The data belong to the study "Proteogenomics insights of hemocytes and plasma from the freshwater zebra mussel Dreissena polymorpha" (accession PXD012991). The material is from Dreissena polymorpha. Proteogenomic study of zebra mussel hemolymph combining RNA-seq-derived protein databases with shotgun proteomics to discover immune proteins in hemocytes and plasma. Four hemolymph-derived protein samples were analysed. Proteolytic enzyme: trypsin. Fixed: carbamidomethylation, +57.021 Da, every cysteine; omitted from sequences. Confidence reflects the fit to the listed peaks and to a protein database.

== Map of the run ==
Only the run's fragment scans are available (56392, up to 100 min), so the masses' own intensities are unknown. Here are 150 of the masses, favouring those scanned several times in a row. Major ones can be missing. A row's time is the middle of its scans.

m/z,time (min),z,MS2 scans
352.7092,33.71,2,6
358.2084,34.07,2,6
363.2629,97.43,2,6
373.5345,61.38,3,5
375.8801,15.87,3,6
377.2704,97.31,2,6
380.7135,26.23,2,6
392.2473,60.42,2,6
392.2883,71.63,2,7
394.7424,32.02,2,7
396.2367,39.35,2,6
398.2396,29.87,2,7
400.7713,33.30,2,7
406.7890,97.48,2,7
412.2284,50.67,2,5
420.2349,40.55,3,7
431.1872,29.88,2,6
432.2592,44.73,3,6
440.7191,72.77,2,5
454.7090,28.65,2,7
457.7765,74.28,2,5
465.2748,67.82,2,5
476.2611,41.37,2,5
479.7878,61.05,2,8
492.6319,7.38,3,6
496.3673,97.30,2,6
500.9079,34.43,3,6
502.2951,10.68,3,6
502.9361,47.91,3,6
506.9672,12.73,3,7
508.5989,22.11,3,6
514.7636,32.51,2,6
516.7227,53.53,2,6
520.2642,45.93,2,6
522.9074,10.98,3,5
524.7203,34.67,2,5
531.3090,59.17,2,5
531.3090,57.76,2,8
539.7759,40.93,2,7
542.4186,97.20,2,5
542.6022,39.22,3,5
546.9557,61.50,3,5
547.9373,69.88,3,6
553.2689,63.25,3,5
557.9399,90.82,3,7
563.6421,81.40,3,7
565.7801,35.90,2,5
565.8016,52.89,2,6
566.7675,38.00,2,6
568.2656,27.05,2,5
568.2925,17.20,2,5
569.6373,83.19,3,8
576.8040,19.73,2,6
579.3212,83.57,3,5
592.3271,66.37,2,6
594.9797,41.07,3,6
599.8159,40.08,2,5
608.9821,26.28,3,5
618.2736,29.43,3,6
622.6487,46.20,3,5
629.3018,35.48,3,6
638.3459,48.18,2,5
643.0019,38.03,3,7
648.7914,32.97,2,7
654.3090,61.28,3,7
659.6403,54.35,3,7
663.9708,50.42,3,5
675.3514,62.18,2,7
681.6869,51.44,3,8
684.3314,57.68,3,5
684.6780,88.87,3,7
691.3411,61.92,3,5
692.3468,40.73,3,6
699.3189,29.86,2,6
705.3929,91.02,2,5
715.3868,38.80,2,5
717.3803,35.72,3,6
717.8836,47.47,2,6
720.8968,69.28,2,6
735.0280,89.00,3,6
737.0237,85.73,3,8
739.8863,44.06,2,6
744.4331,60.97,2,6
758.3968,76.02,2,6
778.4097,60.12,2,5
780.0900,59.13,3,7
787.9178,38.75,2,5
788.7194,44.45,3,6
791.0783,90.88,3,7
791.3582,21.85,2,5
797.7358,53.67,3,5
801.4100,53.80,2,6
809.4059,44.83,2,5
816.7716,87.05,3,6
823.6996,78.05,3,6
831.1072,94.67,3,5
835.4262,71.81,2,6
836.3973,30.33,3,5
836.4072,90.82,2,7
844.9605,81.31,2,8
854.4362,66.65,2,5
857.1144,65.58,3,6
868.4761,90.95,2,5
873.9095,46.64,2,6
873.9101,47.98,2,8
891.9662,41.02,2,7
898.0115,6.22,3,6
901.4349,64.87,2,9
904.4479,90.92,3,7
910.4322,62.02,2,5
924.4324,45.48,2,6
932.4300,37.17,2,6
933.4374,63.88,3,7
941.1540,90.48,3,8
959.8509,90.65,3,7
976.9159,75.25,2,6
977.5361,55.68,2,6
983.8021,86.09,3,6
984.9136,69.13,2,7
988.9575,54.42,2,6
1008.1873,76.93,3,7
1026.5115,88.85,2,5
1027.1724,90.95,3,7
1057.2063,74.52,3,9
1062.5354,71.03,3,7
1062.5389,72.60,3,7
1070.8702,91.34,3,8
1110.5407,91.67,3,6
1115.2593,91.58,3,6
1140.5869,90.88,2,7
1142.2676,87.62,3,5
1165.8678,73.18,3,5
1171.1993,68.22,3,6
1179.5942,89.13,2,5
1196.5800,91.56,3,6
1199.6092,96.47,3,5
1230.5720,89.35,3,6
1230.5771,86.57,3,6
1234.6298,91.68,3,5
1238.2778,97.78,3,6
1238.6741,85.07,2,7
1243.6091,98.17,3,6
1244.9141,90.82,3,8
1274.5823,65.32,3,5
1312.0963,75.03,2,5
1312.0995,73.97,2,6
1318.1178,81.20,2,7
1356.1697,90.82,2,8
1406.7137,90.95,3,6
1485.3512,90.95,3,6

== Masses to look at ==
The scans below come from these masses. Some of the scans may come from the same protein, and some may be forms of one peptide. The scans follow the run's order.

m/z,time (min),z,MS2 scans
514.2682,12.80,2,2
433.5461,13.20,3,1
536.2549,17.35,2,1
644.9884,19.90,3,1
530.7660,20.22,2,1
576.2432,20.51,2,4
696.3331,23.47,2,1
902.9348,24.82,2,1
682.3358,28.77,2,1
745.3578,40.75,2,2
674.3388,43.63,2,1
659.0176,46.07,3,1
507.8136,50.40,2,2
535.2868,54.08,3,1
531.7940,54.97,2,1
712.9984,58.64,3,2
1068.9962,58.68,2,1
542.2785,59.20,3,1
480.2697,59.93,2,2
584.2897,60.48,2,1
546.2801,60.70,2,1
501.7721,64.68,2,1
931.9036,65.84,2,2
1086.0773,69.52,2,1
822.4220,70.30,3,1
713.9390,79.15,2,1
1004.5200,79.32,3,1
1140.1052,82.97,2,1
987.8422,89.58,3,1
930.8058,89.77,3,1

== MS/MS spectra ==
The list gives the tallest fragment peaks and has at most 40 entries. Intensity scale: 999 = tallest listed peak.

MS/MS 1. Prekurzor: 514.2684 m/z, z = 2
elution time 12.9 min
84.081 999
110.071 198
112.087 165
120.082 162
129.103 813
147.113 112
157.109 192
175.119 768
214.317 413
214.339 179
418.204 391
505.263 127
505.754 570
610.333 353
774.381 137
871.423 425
Ions assigned: 175.12: y1 +R, 418.20: y3 +NE, 774.38: y7, 871.42: y8 +P, 610.33: b6, 157.11: y1-H2O, 505.26: precursor-H2O++, 505.75: precursor-NH3++, 112.09: R-NH3 immonium
Assignment: RPAGLDNER
Conf.: confident
Protein: Protein DD3-3 (DPMN_035789, A0A9D4MAC3)

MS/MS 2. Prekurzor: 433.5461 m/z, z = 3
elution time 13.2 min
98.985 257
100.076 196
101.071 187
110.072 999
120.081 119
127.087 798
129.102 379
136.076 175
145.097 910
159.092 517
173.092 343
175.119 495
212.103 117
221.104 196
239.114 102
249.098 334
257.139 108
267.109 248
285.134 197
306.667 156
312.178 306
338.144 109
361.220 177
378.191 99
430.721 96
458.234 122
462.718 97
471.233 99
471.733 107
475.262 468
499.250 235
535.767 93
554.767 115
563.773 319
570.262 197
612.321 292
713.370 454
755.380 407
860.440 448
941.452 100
Ions assigned: 175.12: y1 +R, 361.22: y3 +SV, 475.26: y4 +N, 612.32: y5 +H, 306.67: y5++, 713.37: y6 +T, 860.44: y7 +F, 430.72: y7++, 499.25: y8++ +H, 563.77: y9++ +E, 173.09: b2 +TA, 458.23: y4-NH3, 554.77: y9-H2O++, 145.10: a2, 221.10: int(TH-H2O), 239.11: int(TH), 249.10: int(EH-H2O), 257.14: int(HF-CO), 267.11: int(EH), 285.13: int(HF), 338.14: int(AEH), 110.07: H immonium, 120.08: F immonium
Assignment: TAEHFTHNSVR
Conf.: confident
Protein: Serine/threonine-protein phosphatase (DPMN_027203, A0A9D4LSF6)

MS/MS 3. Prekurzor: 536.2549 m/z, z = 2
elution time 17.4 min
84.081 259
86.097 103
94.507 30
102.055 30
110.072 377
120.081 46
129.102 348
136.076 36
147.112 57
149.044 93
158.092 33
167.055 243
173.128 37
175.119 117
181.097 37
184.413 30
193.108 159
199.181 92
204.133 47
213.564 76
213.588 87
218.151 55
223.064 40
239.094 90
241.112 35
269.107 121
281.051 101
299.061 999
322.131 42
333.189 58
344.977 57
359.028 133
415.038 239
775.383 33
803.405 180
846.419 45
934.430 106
Ions assigned: 175.12: y1 +R, 333.19: y3 +GT, 803.41: y8, 934.43: y9 +M, 269.11: b2 +HM, 158.09: y1-NH3, 322.13: b3-H2O, 241.11: a2, 86.10: L/I immonium, 110.07: H immonium
Assignment: HMALGNDGTR
Conf.: leaning
Protein: TM2 domain-containing protein (DPMN_045446, A0A9D4HZQ8), if the peptide is right

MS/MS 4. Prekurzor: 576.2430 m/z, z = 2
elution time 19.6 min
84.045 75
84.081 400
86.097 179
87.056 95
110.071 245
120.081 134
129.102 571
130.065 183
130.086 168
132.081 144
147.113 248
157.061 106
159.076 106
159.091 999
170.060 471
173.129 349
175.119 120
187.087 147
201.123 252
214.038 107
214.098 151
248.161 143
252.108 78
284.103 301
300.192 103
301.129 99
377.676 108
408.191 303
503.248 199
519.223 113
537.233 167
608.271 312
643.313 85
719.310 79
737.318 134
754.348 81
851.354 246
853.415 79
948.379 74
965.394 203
Ions assigned: 147.11: y1 +K, 248.16: y2 +T, 408.19: y3 +C, 537.23: y4 +E, 608.27: y5 +A, 737.32: y6 +E, 851.35: y7 +N, 965.39: y8 +N, 301.13: b2 +WN, 129.10: y1-H2O, 130.09: y1-NH3, 519.22: y4-H2O, 948.38: y8-NH3, 284.10: b2-NH3, 84.05: E-H2O immonium, 84.08: K-NH3 immonium, 87.06: N immonium, 159.09: W immonium
Assignment: WNNEAECTK
Conf.: confident
Protein: Protein DD3-3 (DPMN_035789, A0A9D4MAC3)
Probable co-eluting peptide: SIVVHNPDGSK, 2+, precursor 576.80. Ions: 201.12: b2, 300.19: b3, 503.25: y5, 754.35: y7, 853.42: y8

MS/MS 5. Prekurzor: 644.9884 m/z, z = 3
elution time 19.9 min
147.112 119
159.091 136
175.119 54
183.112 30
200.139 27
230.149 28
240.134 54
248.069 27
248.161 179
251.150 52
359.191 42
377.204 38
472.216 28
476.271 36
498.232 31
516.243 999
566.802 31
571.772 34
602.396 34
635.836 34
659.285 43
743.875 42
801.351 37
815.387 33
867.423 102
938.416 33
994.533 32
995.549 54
Ions assigned: 147.11: y1 +K, 248.16: y2 +T, 377.20: y3 +E, 476.27: y4 +V, 995.55: y8, 566.80: y9++ +H, 743.88: y13++, 867.42: y15++ +SC, 200.14: b2 +KA, 659.29: b6, 801.35: b8 +AA, 938.42: b9 +H, 230.15: y2-H2O, 359.19: y3-H2O, 815.39: y14-NH3++, 183.11: b2-NH3
Assignment: KASCPDAAHKDYIVETK
Conf.: confident
Protein: Protein DD3-3 (DPMN_035789, A0A9D4MAC3)

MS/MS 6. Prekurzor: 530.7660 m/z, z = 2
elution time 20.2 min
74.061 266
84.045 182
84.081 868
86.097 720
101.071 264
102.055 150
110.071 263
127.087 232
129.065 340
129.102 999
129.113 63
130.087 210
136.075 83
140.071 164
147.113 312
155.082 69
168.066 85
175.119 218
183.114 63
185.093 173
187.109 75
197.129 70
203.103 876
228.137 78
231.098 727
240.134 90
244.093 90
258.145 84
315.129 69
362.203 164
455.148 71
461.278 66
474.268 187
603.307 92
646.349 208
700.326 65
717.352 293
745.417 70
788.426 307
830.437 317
Ions assigned: 147.11: y1 +K, 474.27: y4 +NNV, 603.31: y5 +E, 717.35: y6 +N, 830.44: y7 +L, 231.10: b2 +TE, 129.10: y1-H2O, 130.09: y1-NH3, 700.33: y6-NH3, 74.06: a1, 203.10: a2, 228.14: int(LN), 244.09: int(NE), 84.05: E-H2O immonium, 84.08: K-NH3 immonium, 86.10: L/I immonium, 102.06: E immonium
Assignment: TELNENNVK
Conf.: confident
Protein: Uncharacterized protein (DPMN_188583, A0A9D4DSP6)

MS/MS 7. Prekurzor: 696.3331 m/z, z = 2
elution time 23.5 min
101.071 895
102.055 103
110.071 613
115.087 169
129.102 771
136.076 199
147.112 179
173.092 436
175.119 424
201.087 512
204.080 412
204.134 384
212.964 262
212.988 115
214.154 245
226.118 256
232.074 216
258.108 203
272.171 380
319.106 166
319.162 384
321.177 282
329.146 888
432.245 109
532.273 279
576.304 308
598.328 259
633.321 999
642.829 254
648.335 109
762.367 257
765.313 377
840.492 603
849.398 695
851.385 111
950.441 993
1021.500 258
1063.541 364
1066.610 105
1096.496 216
Ions assigned: 147.11: y1 +K, 321.18: y3 +SS, 576.30: y6 +PSA, 633.32: y7 +G, 762.37: y8 +E, 849.40: y9 +S, 950.44: y10 +T, 1063.54: y11 +I, 532.27: y11++, 201.09: b2 +AE, 329.15: b3 +Q, 129.10: y1-H2O, 173.09: a2, 258.11: int(EQ), 101.07: Q immonium, 102.06: E immonium
Assignment: AEQITSEGPSASSK
Conf.: confident
Protein: Macro domain-containing protein (DPMN_091325, A0A9D4R0L9)

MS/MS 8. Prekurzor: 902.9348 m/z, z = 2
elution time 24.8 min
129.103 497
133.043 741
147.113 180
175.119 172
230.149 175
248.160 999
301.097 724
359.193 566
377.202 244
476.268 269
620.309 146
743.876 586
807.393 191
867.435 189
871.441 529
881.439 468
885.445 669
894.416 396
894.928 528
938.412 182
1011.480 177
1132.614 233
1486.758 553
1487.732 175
Compared with scan 5, this peptide measures about 128.09 Da lighter. The peaks in common include that scan's y1, y2, y3, y4 and y13++.
Ions assigned: 147.11: y1 +K, 248.16: y2 +T, 377.20: y3 +E, 476.27: y4 +V, 867.44: y7 +DYI, 1132.61: y9 +HK, 1486.76: y13, 743.88: y13++, 938.41: b9, 129.10: y1-H2O, 230.15: y2-H2O, 359.19: y3-H2O, 301.10: b3-H2O, 894.42: precursor-NH3++, 620.31: int(PDAAHK), 133.04: C(cam) immonium
Assignment: ASCPDAAHKDYIVETK
Conf.: fairly confident
Protein: Protein DD3-3 (DPMN_035789, A0A9D4MAC3)

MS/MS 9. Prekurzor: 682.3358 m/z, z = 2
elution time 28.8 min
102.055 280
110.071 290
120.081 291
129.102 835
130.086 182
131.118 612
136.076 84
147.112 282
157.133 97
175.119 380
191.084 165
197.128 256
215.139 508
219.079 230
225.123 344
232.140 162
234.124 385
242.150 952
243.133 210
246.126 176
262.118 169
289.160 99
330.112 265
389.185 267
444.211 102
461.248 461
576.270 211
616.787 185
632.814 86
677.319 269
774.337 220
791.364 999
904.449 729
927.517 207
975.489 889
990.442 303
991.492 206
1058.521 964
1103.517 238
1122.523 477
Ions assigned: 175.12: y1 +R, 232.14: y2 +G, 461.25: y4 +QT, 576.27: y5 +D, 677.32: y6 +T, 791.36: y7 +N, 904.45: y8 +L, 975.49: y9 +A, 1122.52: y10 +M[+15.9949], 242.15: b2 +LQ, 389.19: b3 +M[+15.9949], 774.34: y7-NH3, 444.21: y8-NH3++, 1058.52: y10-CH4SO, 616.79: y11-H2O++, 225.12: b2-NH3, 191.08: int(M[+15.9949]A-CO), 219.08: int(M[+15.9949]A)
Assignment: LQM[+15.9949]ALNTDQTGR
Conf.: confident
Protein: Protein DD3-3 (DPMN_035789, A0A9D4MAC3)

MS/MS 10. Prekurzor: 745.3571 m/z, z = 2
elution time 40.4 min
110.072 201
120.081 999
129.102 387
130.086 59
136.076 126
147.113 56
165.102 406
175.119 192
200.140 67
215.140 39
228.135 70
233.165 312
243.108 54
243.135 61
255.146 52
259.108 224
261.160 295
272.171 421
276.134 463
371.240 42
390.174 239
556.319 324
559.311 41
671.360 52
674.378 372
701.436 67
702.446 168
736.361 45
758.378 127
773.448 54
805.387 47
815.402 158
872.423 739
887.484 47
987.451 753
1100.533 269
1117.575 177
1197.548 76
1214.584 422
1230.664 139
Ions assigned: 175.12: y1 +R, 272.17: y2 +P, 371.24: y3 +V, 556.32: y5 +AN, 758.38: y7 +SD, 815.40: y8 +G, 872.42: y9 +G, 987.45: y10 +D, 1100.53: y11 +L, 1214.58: y12 +N, 276.13: b2 +FQ, 390.17: b3 +N, 255.15: y2-NH3, 1197.55: y12-NH3, 259.11: b2-NH3, 200.14: int(NL-CO), 228.14: int(NL), 243.11: int(QN), 120.08: F immonium
Assignment: FQNLDGGSDANVPR
Conf.: confident
Protein: Macro domain-containing protein (DPMN_091325, A0A9D4R0L9)

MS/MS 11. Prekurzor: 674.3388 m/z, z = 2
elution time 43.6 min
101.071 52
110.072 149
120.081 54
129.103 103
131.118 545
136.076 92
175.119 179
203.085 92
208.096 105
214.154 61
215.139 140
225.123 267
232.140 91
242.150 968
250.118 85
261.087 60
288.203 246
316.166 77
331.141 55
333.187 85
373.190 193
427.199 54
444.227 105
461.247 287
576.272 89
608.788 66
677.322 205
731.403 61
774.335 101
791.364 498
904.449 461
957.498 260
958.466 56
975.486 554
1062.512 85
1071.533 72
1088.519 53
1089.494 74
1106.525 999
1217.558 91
Compared with scan 9, this peptide measures about 15.99 Da lighter. Recurring here: that scan's y1, y2, y4, y5, y6, y7, y8 and y9. Shifted by that mass: that scan's b3 to 373.19, y10 to 1106.53.
Ions assigned: 175.12: y1 +R, 232.14: y2 +G, 333.19: y3 +T, 461.25: y4 +Q, 576.27: y5 +D, 677.32: y6 +T, 791.36: y7 +N, 904.45: y8 +L, 975.49: y9 +A, 1106.53: y10 +M, 242.15: b2 +LQ, 373.19: b3 +M, 444.23: b4 +A, 774.34: y7-NH3, 958.47: y9-NH3, 1088.52: y10-H2O, 1089.49: y10-NH3, 1217.56: y11-NH3, 608.79: y11-H2O++, 225.12: b2-NH3, 427.20: b4-NH3, 214.15: a2, 203.09: int(MA), 331.14: int(QMA), 101.07: Q immonium
Assignment: LQMALNTDQTGR
Conf.: confident
Protein: Protein DD3-3 (DPMN_035789, A0A9D4MAC3)

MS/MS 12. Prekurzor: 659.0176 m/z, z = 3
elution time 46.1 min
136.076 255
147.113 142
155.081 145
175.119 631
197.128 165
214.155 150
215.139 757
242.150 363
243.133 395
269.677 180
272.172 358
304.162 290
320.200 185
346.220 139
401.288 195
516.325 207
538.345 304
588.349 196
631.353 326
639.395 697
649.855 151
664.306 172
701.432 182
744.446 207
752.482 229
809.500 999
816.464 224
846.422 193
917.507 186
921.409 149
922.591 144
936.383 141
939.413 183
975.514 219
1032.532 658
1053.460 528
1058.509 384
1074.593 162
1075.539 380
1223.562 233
Ions assigned: 175.12: y1 +R, 401.29: y3 +LI, 538.35: y4 +H, 269.68: y4++, 639.40: y5 +T, 320.20: y5++, 752.48: y6 +I, 809.50: y7 +G, 922.59: y8 +L, 664.31: b6, 939.41: b9 +TSS, 1053.46: b10 +N, 1223.56: b12 +LG, 921.41: b9-H2O, 197.13: int(IT-H2O), 215.14: int(IT), 136.08: Y immonium
Assignment: AGSRYETSSNLGITHLIR
Conf.: confident
Protein: Peptidase M16 N-terminal domain-containing protein (DPMN_026817, A0A9D4LU38)

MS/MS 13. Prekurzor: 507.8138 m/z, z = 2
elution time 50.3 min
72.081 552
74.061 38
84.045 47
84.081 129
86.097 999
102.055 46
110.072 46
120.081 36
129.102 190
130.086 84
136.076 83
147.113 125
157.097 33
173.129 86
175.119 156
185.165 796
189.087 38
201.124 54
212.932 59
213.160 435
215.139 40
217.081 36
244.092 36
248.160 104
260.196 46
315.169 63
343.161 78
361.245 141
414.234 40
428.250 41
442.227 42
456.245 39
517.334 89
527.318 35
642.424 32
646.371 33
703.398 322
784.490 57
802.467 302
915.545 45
Ions assigned: 147.11: y1 +K, 260.20: y2 +I, 361.25: y3 +T, 157.10: b1 +[+43.0058]-L, 456.25: b4 +EAV, 130.09: y1-NH3, 129.10: a1, 428.25: a4, 72.08: V immonium, 74.06: T immonium, 84.05: E-H2O immonium, 84.08: K-NH3 immonium, 86.10: L/I immonium, 102.06: E immonium
Assignment: [+43.0058]-LEAVVVTIK
Conf.: leaning
Lower-ranked matches: VIKDADLLK, doubtful
Protein: Macro domain-containing protein (DPMN_091325, A0A9D4R0L9), if the peptide is right

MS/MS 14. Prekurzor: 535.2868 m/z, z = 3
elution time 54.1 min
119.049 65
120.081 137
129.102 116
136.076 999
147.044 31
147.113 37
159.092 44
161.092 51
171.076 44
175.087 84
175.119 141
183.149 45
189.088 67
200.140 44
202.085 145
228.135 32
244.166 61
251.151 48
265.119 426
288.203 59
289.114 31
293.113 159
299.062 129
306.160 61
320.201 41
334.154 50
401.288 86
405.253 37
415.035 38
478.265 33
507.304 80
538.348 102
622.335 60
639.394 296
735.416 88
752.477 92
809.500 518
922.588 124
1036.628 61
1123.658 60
Against scan 12, the neutral mass is about 371.19 Da lighter. Recurring here: scan 12's y1, y3, y4, y5, y5++, y6, y7 and y8. Moved by the same mass: that scan's b6 to 293.11 (b2 here).
Ions assigned: 175.12: y1 +R, 288.20: y2 +I, 401.29: y3 +L, 538.35: y4 +H, 639.39: y5 +T, 320.20: y5++, 752.48: y6 +I, 809.50: y7 +G, 405.25: y7++, 922.59: y8 +L, 1036.63: y9 +N, 1123.66: y10 +S, 293.11: b2 +YE, 265.12: a2, 161.09: int(TS-CO), 171.08: int(TS-H2O), 189.09: int(TS), 200.14: int(NL-CO), 228.14: int(NL), 251.15: int(HL), 289.11: int(SSN), 136.08: Y immonium
Assignment: YETSSNLGITHLIR
Conf.: confident
Protein: Peptidase M16 N-terminal domain-containing protein (DPMN_026817, A0A9D4LU38)

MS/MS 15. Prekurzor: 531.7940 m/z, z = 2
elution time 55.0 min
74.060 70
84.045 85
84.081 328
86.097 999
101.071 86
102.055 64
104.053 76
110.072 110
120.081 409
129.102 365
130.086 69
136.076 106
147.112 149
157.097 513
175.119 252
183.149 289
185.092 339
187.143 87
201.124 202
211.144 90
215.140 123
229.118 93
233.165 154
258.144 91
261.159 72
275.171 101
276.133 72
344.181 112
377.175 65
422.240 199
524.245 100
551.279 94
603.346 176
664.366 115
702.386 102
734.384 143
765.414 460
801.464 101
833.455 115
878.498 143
Ions assigned: 147.11: y1 +K, 275.17: y2 +Q, 422.24: y3 +F, 551.28: y4 +E, 664.37: y5 +L, 765.41: y6 +T, 878.50: y7 +I, 185.09: b2 +SP, 129.10: y1-H2O, 130.09: y1-NH3, 258.14: y2-NH3, 157.10: a2, 183.15: int(PI-CO), 187.14: int(IT-CO), 211.14: int(PI), 215.14: int(IT), 276.13: int(FQ), 344.18: int(TLE), 74.06: T immonium, 84.05: E-H2O immonium, 84.08: K-NH3 immonium, 86.10: L/I immonium, 101.07: Q immonium, 102.06: E immonium, 120.08: F immonium
Assignment: SPITLEFQK
Conf.: confident
Protein: Transmembrane 9 superfamily member (DPMN_138127, A0A9D4JH00)

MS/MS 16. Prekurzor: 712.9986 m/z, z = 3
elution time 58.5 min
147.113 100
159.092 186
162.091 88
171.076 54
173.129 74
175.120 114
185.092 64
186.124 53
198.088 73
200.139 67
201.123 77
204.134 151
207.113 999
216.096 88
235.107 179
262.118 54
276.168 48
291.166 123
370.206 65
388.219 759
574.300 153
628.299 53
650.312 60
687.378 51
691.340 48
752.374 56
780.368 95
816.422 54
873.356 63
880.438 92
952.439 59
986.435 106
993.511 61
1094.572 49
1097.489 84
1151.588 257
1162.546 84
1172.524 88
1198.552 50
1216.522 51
Ions assigned: 147.11: y1 +K, 204.13: y2 +G, 291.17: y3 +S, 388.22: y4 +P, 574.30: y5 +W, 687.38: y6 +L, 816.42: y7 +E, 1162.55: y10 +SCV, 650.31: y11++ +H, 780.37: y13++ +PY, 235.11: b2 +SF, 186.12: y2-H2O, 370.21: y4-H2O, 207.11: a2, 185.09: int(PS), 198.09: int(NT-H2O), 216.10: int(NT), 262.12: int(FN), 159.09: W immonium
Assignment: SFNTQPYHSCVELWPSGK
Conf.: confident
Protein: Protein DD3-3 (DPMN_035789, A0A9D4MAC3)

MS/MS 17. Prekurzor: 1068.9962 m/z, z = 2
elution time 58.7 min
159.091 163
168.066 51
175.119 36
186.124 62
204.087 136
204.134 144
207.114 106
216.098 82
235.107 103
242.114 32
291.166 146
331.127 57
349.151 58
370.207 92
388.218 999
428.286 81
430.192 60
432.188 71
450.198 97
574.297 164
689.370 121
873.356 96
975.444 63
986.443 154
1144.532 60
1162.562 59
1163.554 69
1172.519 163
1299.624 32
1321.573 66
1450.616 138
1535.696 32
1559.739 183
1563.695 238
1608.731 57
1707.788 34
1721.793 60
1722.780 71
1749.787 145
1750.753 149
The same neutral mass as scan 16, in a different charge state and at about the same time. Shared peaks include scan 16's b2, y2, y3, y4, y5 and y10.
Ions assigned: 204.13: y2 +GK, 291.17: y3 +S, 388.22: y4 +P, 574.30: y5 +W, 1162.56: y10, 1299.62: y11 +H, 1559.74: y13 +PY, 235.11: b2 +SF, 349.15: b3 +N, 450.20: b4 +T, 975.44: b8, 1321.57: b11 +SCV, 1450.62: b12 +E, 1563.70: b13 +L, 1749.79: b14 +W, 186.12: y2-H2O, 370.21: y4-H2O, 1144.53: y10-H2O, 432.19: b4-H2O, 207.11: a2, 1535.70: a13, 216.10: int(NT), 242.11: int(PSG), 159.09: W immonium
Assignment: SFNTQPYHSCVELWPSGK
Conf.: confident
Protein: Protein DD3-3 (DPMN_035789, A0A9D4MAC3)

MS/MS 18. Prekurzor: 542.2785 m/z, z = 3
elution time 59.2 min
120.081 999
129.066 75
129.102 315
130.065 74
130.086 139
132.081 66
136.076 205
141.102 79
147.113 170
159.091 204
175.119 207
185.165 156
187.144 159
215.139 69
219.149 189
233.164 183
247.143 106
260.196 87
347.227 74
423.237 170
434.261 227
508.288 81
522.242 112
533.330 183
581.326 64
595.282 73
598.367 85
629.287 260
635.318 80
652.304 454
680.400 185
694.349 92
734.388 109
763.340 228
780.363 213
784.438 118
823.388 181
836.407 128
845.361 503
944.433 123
Ions assigned: 147.11: y1 +K, 260.20: y2 +L, 347.23: y3 +S, 434.26: y4 +S, 533.33: y5 +V, 680.40: y6 +F, 845.36: b7, 944.43: b8 +V, 129.10: y1-H2O, 130.09: y1-NH3, 120.08: F immonium
Assignment: TDLREDDVFVSSLK at M+1
Conf.: confident
Protein: Uncharacterized protein (DPMN_090662, A0A9D4KY49)

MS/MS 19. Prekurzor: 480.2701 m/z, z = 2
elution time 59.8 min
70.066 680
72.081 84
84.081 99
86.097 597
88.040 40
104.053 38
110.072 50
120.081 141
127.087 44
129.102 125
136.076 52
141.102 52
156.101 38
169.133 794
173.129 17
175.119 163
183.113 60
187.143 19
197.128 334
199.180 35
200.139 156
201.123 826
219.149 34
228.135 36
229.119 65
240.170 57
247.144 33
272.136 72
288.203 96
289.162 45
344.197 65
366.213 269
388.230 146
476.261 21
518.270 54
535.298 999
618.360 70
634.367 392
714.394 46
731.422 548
Ions assigned: 175.12: y1 +R, 289.16: y2 +N, 388.23: y3 +V, 535.30: y4 +F, 634.37: y5 +V, 731.42: y6 +P, 366.21: y6++, 229.12: b2 +DI, 272.14: y2-NH3, 518.27: y4-NH3, 714.39: y6-NH3, 88.04: a1, 201.12: a2, 169.13: int(PV-CO), 197.13: int(PV), 219.15: int(VF-CO), 247.14: int(VF), 344.20: int(PVF), 70.07: P immonium, 72.08: V immonium, 86.10: L/I immonium, 120.08: F immonium
Assignment: DIPVFVNR
Conf.: confident
Protein: Transmembrane 9 superfamily member (DPMN_138127, A0A9D4JH00)

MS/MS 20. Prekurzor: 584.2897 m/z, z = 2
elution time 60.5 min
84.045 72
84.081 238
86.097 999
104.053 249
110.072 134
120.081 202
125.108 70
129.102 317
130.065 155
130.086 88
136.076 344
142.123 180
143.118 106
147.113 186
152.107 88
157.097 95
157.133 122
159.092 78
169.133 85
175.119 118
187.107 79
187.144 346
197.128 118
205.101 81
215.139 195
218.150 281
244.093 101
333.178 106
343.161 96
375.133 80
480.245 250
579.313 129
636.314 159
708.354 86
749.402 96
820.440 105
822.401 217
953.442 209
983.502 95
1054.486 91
Ions assigned: 147.11: y1 +K, 218.15: y2 +A, 333.18: y3 +D, 480.25: y4 +F, 579.31: y5 +V, 708.35: y6 +E, 822.40: y7 +N, 953.44: y8 +M, 1054.49: y9 +T, 215.14: b2 +LT, 129.10: y1-H2O, 130.09: y1-NH3, 197.13: b2-H2O, 187.14: a2, 244.09: int(NE), 343.16: int(NEV), 375.13: int(MNE), 84.05: E-H2O immonium, 84.08: K-NH3 immonium, 86.10: L/I immonium, 104.05: M immonium, 120.08: F immonium
Assignment: LTMNEVFDAK
Conf.: confident
Protein: Serine/threonine-protein phosphatase (DPMN_027203, A0A9D4LSF6)

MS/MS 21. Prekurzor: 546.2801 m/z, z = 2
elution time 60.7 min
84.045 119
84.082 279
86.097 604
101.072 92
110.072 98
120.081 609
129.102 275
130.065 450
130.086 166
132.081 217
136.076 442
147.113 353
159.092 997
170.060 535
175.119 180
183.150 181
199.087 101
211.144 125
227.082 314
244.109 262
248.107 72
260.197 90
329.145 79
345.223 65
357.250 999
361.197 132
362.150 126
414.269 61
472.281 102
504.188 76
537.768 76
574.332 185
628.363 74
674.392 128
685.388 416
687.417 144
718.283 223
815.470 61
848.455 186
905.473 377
Ions assigned: 147.11: y1 +K, 260.20: y2 +L, 357.25: y3 +P, 472.28: y4 +D, 628.36: y6 +GV, 685.39: y7 +G, 848.46: y8 +Y, 905.47: y9 +G, 244.11: b2 +WG, 129.10: y1-H2O, 130.09: y1-NH3, 537.77: precursor-NH3++, 183.15: int(PL-CO), 211.14: int(PL), 329.15: int(GGVD), 84.08: K-NH3 immonium, 86.10: L/I immonium, 136.08: Y immonium, 159.09: W immonium
Assignment: WGYGGVDPLK
Conf.: confident
Protein: P-type domain-containing protein (DPMN_025947, A0A9D4LRZ4)

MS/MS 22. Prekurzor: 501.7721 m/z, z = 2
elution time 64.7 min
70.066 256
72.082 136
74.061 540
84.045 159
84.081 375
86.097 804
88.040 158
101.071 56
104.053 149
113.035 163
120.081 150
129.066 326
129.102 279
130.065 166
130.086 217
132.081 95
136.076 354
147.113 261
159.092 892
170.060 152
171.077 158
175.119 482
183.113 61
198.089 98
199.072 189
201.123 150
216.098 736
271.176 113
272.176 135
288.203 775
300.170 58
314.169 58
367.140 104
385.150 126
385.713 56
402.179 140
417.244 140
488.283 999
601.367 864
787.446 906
Ions assigned: 175.12: y1 +R, 288.20: y2 +I, 417.24: y3 +E, 488.28: y4 +A, 601.37: y5 +L, 787.45: y6 +W, 216.10: b2 +TN, 402.18: b3 +W, 271.18: y2-NH3, 385.71: y6-NH3++, 198.09: b2-H2O, 199.07: b2-NH3, 385.15: b3-NH3, 74.06: a1, 272.18: int(WL-CO), 300.17: int(WL), 314.17: int(LAE), 84.05: E-H2O immonium, 86.10: L/I immonium, 159.09: W immonium
Assignment: TNWLAEIR
Conf.: confident
Protein: Uncharacterized protein (DPMN_090662, A0A9D4KY49)

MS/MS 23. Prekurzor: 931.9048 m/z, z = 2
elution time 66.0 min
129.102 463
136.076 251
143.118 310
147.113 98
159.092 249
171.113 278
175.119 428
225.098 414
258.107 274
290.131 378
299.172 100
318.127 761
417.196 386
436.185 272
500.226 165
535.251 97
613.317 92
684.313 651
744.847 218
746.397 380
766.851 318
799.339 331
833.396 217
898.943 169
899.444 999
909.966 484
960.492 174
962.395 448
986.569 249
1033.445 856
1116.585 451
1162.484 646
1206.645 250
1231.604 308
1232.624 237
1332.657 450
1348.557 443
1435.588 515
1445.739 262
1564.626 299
Ions assigned: 175.12: y1 +R, 684.31: y5, 799.34: y6 +D, 962.40: y7 +Y, 1033.45: y8 +A, 1162.48: y9 +E, 1348.56: y10 +W, 1435.59: y11 +S, 1564.63: y12 +E, 171.11: b2 +GL, 299.17: b3 +Q, 143.12: a2, 258.11: int(QE), 136.08: Y immonium, 159.09: W immonium
Assignment: GLQESWEAYDSCYVR
Conf.: confident
Protein: Protein DD3-3 (DPMN_035789, A0A9D4MAC3)

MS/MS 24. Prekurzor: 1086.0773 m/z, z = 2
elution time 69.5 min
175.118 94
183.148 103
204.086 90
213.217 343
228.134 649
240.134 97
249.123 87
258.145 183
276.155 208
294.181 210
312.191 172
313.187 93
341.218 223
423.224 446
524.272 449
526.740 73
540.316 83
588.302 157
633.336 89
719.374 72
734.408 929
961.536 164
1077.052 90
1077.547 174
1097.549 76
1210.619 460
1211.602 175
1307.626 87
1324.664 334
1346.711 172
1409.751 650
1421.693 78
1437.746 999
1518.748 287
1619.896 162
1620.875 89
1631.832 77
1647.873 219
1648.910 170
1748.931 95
Ions assigned: 276.16: y2 +EK, 423.22: y3 +F, 524.27: y4 +T, 734.41: y6 +PL, 961.54: y8 +NL, 1346.71: y11 +RND, 1518.75: y13 +GD, 1631.83: y14 +I, 228.13: b2 +IN, 341.22: b3 +I, 540.32: b5 +AQ, 1210.62: b11, 1324.66: b12 +N, 1437.75: b13 +L, 719.37: b13++, 1647.87: b15 +PL, 1748.93: b16 +T, 258.15: y2-H2O, 1307.63: b12-NH3, 1409.75: a13, 1619.90: a15, 249.12: int(TF), 294.18: int(PLT-H2O), 312.19: int(PLT), 313.19: int(IAQ), 588.30: int(PLTFE)
Assignment: INIAQIGDRNDNLPLTFEK
Conf.: confident
Protein: Protein DD3-3 (DPMN_035789, A0A9D4MAC3)

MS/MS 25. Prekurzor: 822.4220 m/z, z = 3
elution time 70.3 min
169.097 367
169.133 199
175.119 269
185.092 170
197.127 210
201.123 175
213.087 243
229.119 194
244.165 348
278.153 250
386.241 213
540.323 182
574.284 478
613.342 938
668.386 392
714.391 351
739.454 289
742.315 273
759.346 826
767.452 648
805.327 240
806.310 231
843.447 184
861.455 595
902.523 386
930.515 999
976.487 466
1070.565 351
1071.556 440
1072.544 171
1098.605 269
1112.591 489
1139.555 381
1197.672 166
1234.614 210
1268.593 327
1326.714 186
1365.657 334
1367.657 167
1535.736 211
Ions assigned: 175.12: y1 +R, 613.34: y5, 714.39: y6 +T, 861.46: y7 +F, 976.49: y8 +D, 1139.56: y9 +Y, 1268.59: y10 +E, 1367.66: y11 +V, 1535.74: y13 +PA, 540.32: b5, 668.39: b6 +Q, 767.45: b7 +V, 930.52: b8 +Y, 1098.61: b10 +PA, 1197.67: b11 +V, 1326.71: b12 +E, 843.45: y7-H2O, 739.45: a7, 902.52: a8, 169.10: int(PA), 201.12: int(VE-CO), 229.12: int(VE)
Assignment: RGNIVQVYPAVEYDFTPNNLR
Conf.: confident
Protein: Protein DD3-3 (DPMN_035789, A0A9D4MAC3)

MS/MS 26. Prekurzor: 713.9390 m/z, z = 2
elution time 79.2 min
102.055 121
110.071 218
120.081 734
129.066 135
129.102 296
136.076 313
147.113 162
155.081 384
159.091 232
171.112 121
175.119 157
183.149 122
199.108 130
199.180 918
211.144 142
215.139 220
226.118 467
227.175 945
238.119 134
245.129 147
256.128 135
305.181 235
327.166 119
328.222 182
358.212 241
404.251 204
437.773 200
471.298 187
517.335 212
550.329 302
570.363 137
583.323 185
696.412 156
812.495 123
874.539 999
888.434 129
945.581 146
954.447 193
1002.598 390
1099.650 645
Ions assigned: 147.11: y1 +K, 305.18: y3 +GT, 404.25: y4 +V, 517.34: y5 +L, 874.54: y8 +PFI, 437.77: y8++, 945.58: y9 +A, 1002.60: y10 +G, 1099.65: y11 +P, 550.33: y11++, 227.18: b2 +LL, 328.22: b3 +T, 129.10: y1-H2O, 199.18: a2, 129.07: int(GA), 155.08: int(PG), 171.11: int(TP-CO), 199.11: int(TP), 215.14: int(LT), 226.12: int(PGA), 238.12: int(TPG-H2O), 245.13: int(PF), 256.13: int(TPG), 327.17: int(TPGA), 358.21: int(PFI), 471.30: int(PFIL), 570.36: int(PFILV), 583.32: int(PGAPFI), 120.08: F immonium
Assignment: LLTPGAPFILVGTK
Conf.: confident
Protein: Uncharacterized protein (DPMN_090662, A0A9D4KY49)

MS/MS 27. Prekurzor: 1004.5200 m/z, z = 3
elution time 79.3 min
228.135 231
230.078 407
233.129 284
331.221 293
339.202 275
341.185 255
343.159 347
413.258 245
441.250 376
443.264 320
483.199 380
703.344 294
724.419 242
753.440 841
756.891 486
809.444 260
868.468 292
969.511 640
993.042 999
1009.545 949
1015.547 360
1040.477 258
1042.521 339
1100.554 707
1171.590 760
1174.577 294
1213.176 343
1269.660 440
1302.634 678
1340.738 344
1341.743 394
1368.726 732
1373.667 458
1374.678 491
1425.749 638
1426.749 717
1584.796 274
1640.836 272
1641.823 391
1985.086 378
Ions assigned: 1985.09: y19, 993.04: y19++, 1213.18: y23++, 230.08: b2 +ND, 343.16: b3 +L, 1302.63: b12-H2O
Assignment: NDLEN[+0.9840]PPFVPPVILGQSLSDKTLCASAK
Conf.: tentative
Lower-ranked matches: NDLENPPFVPPVILGQSLSDKTLCASAK at M+1, doubtful
Protein: P-type domain-containing protein (DPMN_025947, A0A9D4LRZ4), if the peptide is right

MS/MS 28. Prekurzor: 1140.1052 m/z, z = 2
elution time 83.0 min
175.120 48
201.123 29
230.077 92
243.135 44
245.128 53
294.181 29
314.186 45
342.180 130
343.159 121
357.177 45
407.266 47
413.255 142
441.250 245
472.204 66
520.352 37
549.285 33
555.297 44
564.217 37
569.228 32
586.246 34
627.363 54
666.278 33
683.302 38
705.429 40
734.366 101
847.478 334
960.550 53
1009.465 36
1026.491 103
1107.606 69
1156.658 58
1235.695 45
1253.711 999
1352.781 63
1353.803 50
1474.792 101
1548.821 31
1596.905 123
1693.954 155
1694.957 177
Ions assigned: 549.29: y5, 734.37: y7 +GQ, 960.55: y9 +IL, 1156.66: y11 +PV, 1253.71: y12 +P, 627.36: y12++, 1352.78: y13 +V, 1596.91: y15 +PF, 1693.95: y16 +P, 847.48: y16++, 230.08: b2 +ND, 343.16: b3 +L, 472.20: b4 +E, 586.25: b5 +N, 683.30: b6 +P, 1026.49: b9 +PFV, 1235.70: y12-H2O, 569.23: b5-NH3, 666.28: b6-NH3, 1009.47: b9-NH3, 201.12: int(SL), 243.14: int(LE), 245.13: int(PF), 294.18: int(VPP), 342.18: int(PPF), 357.18: int(LEN), 407.27: int(PPVI), 441.25: int(PPFV), 520.35: int(PPVIL), 1694.96: y16 iso1
Assignment: NDLENPPFVPPVILGQSLSDK
Conf.: confident
Protein: P-type domain-containing protein (DPMN_025947, A0A9D4LRZ4)

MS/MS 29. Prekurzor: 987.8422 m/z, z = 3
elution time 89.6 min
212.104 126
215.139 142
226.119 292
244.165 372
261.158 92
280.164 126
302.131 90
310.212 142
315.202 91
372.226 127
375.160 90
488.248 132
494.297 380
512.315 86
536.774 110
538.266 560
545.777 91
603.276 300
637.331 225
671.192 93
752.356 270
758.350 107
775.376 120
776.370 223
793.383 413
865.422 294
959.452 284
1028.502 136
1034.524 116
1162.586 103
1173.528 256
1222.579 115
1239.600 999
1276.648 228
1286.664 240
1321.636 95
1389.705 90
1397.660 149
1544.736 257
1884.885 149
Ions assigned: 261.16: y2 +NK, 538.27: y4 +YN, 637.33: y5 +V, 752.36: y6 +D, 1028.50: y8 +YL, 1239.60: y10 +PN, 1397.66: y12 +SA, 1544.74: y13 +F, 488.25: b4, 793.38: b7 +TGF, 545.78: b10++ +PSL, 1222.58: y10-NH3, 775.38: b7-H2O, 959.45: b9-H2O, 536.77: b10-H2O++, 1286.66: b12-H2O, 212.10: int(PN), 215.14: int(IT), 603.28: int(PNYLD)
Assignment: K[+43.0058]SQTTGFPSLITIFSAPNYLDVYNNK
Conf.: doubtful
Lower-ranked matches: [+43.0058]-KSQTTGFPSLITIFSAPNYLDVYNNK, doubtful
Protein: Serine/threonine-protein phosphatase (DPMN_027203, A0A9D4LSF6), if the peptide is right

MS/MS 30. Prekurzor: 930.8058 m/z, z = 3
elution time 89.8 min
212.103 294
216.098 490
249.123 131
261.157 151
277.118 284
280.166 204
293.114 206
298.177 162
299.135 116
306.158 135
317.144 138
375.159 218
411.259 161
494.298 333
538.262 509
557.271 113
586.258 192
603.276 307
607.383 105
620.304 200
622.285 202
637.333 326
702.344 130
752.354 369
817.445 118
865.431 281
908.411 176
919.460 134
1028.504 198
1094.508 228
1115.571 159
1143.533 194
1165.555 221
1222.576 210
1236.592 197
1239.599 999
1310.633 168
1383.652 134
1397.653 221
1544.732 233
Ions assigned: 261.16: y2 +NK, 538.26: y4 +YN, 637.33: y5 +V, 752.35: y6 +D, 865.43: y7 +L, 1028.50: y8 +Y, 1239.60: y10 +PN, 620.30: y10++, 1310.63: y11 +A, 1397.65: y12 +S, 1544.73: y13 +F, 216.10: b2 +SQ, 317.14: b3 +T, 622.29: b6 +TGF, 919.46: b9 +PSL, 1222.58: y10-NH3, 299.14: b3-H2O, 1115.57: b11-H2O, 212.10: int(PN), 280.17: int(PSL-H2O), 298.18: int(PSL), 411.26: int(PSLI), 603.28: int(PNYLD), 702.34: int(PNYLDV)
Assignment: SQTTGFPSLITIFSAPNYLDVYNNK
Conf.: confident
Protein: Serine/threonine-protein phosphatase (DPMN_027203, A0A9D4LSF6)

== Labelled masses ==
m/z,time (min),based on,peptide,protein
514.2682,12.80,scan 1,RPAGLDNER,Protein DD3-3 (A0A9D4MAC3)
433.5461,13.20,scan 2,TAEHFTHNSVR,Serine/threonine-protein phosphatase (A0A9D4LSF6)
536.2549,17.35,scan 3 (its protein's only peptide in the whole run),HMALGNDGTR (uncertain),"TM2 domain-containing protein (A0A9D4HZQ8), if the peptide is right (rests on one peptide)"
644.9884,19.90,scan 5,KASCPDAAHKDYIVETK,Protein DD3-3 (A0A9D4MAC3)
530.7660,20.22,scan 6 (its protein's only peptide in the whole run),TELNENNVK,Uncharacterized protein (A0A9D4DSP6) (rests on one peptide)
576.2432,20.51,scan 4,WNNEAECTK,Protein DD3-3 (A0A9D4MAC3)
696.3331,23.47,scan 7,AEQITSEGPSASSK,Macro domain-containing protein (A0A9D4R0L9)
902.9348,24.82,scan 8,ASCPDAAHKDYIVETK,Protein DD3-3 (A0A9D4MAC3)
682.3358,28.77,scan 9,LQM[+15.9949]ALNTDQTGR,Protein DD3-3 (A0A9D4MAC3)
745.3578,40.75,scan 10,FQNLDGGSDANVPR,Macro domain-containing protein (A0A9D4R0L9)
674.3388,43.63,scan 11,LQMALNTDQTGR,Protein DD3-3 (A0A9D4MAC3)
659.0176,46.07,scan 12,AGSRYETSSNLGITHLIR,Peptidase M16 N-terminal domain-containing protein (A0A9D4LU38)
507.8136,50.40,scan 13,[+43.0058]-LEAVVVTIK (uncertain),"Macro domain-containing protein (A0A9D4R0L9), if the peptide is right"
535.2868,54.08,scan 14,YETSSNLGITHLIR,Peptidase M16 N-terminal domain-containing protein (A0A9D4LU38)
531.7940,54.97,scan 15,SPITLEFQK,Transmembrane 9 superfamily member (A0A9D4JH00)
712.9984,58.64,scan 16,SFNTQPYHSCVELWPSGK,Protein DD3-3 (A0A9D4MAC3)
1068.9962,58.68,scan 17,SFNTQPYHSCVELWPSGK,Protein DD3-3 (A0A9D4MAC3)
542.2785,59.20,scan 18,TDLREDDVFVSSLK at M+1,Uncharacterized protein (A0A9D4KY49)
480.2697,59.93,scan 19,DIPVFVNR,Transmembrane 9 superfamily member (A0A9D4JH00)
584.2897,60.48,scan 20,LTMNEVFDAK,Serine/threonine-protein phosphatase (A0A9D4LSF6)
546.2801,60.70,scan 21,WGYGGVDPLK,P-type domain-containing protein (A0A9D4LRZ4)
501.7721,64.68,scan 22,TNWLAEIR,Uncharacterized protein (A0A9D4KY49)
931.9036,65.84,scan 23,GLQESWEAYDSCYVR,Protein DD3-3 (A0A9D4MAC3)
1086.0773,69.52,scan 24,INIAQIGDRNDNLPLTFEK,Protein DD3-3 (A0A9D4MAC3)
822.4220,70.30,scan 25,RGNIVQVYPAVEYDFTPNNLR,Protein DD3-3 (A0A9D4MAC3)
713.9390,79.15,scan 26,LLTPGAPFILVGTK,Uncharacterized protein (A0A9D4KY49)
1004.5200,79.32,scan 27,NDLEN[+0.9840]PPFVPPVILGQSLSDKTLCASAK (only a guess),"P-type domain-containing protein (A0A9D4LRZ4), if the peptide is right"
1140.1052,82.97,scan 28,NDLENPPFVPPVILGQSLSDK,P-type domain-containing protein (A0A9D4LRZ4)
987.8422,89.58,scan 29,K[+43.0058]SQTTGFPSLITIFSAPNYLDVYNNK (only a guess),"Serine/threonine-protein phosphatase (A0A9D4LSF6), if the peptide is right"
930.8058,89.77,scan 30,SQTTGFPSLITIFSAPNYLDVYNNK,Serine/threonine-protein phosphatase (A0A9D4LSF6)

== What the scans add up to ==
- Scans 1, 4, 5, 8, 9, 11, 16, 17, 23, 24 and 25: 9 peptides of Protein DD3-3 (DPMN_035789, A0A9D4MAC3). These scans cover residues 268-282, 356-373, 380-388, 531-542, 556-564, 574-594, 635-653 and 692-708 of its 757 residues.
- Scans 2, 20 and 30: 3 peptides of Serine/threonine-protein phosphatase (DPMN_027203, A0A9D4LSF6). These scans cover residues 26-35, 241-251 and 291-315 of its 383 residues. Scan 29 may belong here too.
- Scans 7 and 10: 2 peptides of Macro domain-containing protein (DPMN_091325, A0A9D4R0L9). These scans cover residues 163-176 and 652-665 of its 828 residues. Scan 13 may belong here too.
- Scans 12 and 14: 2 peptides of Peptidase M16 N-terminal domain-containing protein (DPMN_026817, A0A9D4LU38). These scans cover residues 66-83 of its 175 residues.
- Scans 15 and 19: 2 peptides of Transmembrane 9 superfamily member (DPMN_138127, A0A9D4JH00). These scans cover residues 40-47 and 90-98 of its 654 residues.
- Scans 18, 22 and 26: 3 peptides of Uncharacterized protein (DPMN_090662, A0A9D4KY49). These scans cover residues 152-187 of its 254 residues.
- Scans 21 and 28: 2 peptides of P-type domain-containing protein (DPMN_025947, A0A9D4LRZ4). These scans cover residues 389-398 and 551-571 of its 954 residues. Scan 27 may belong here too.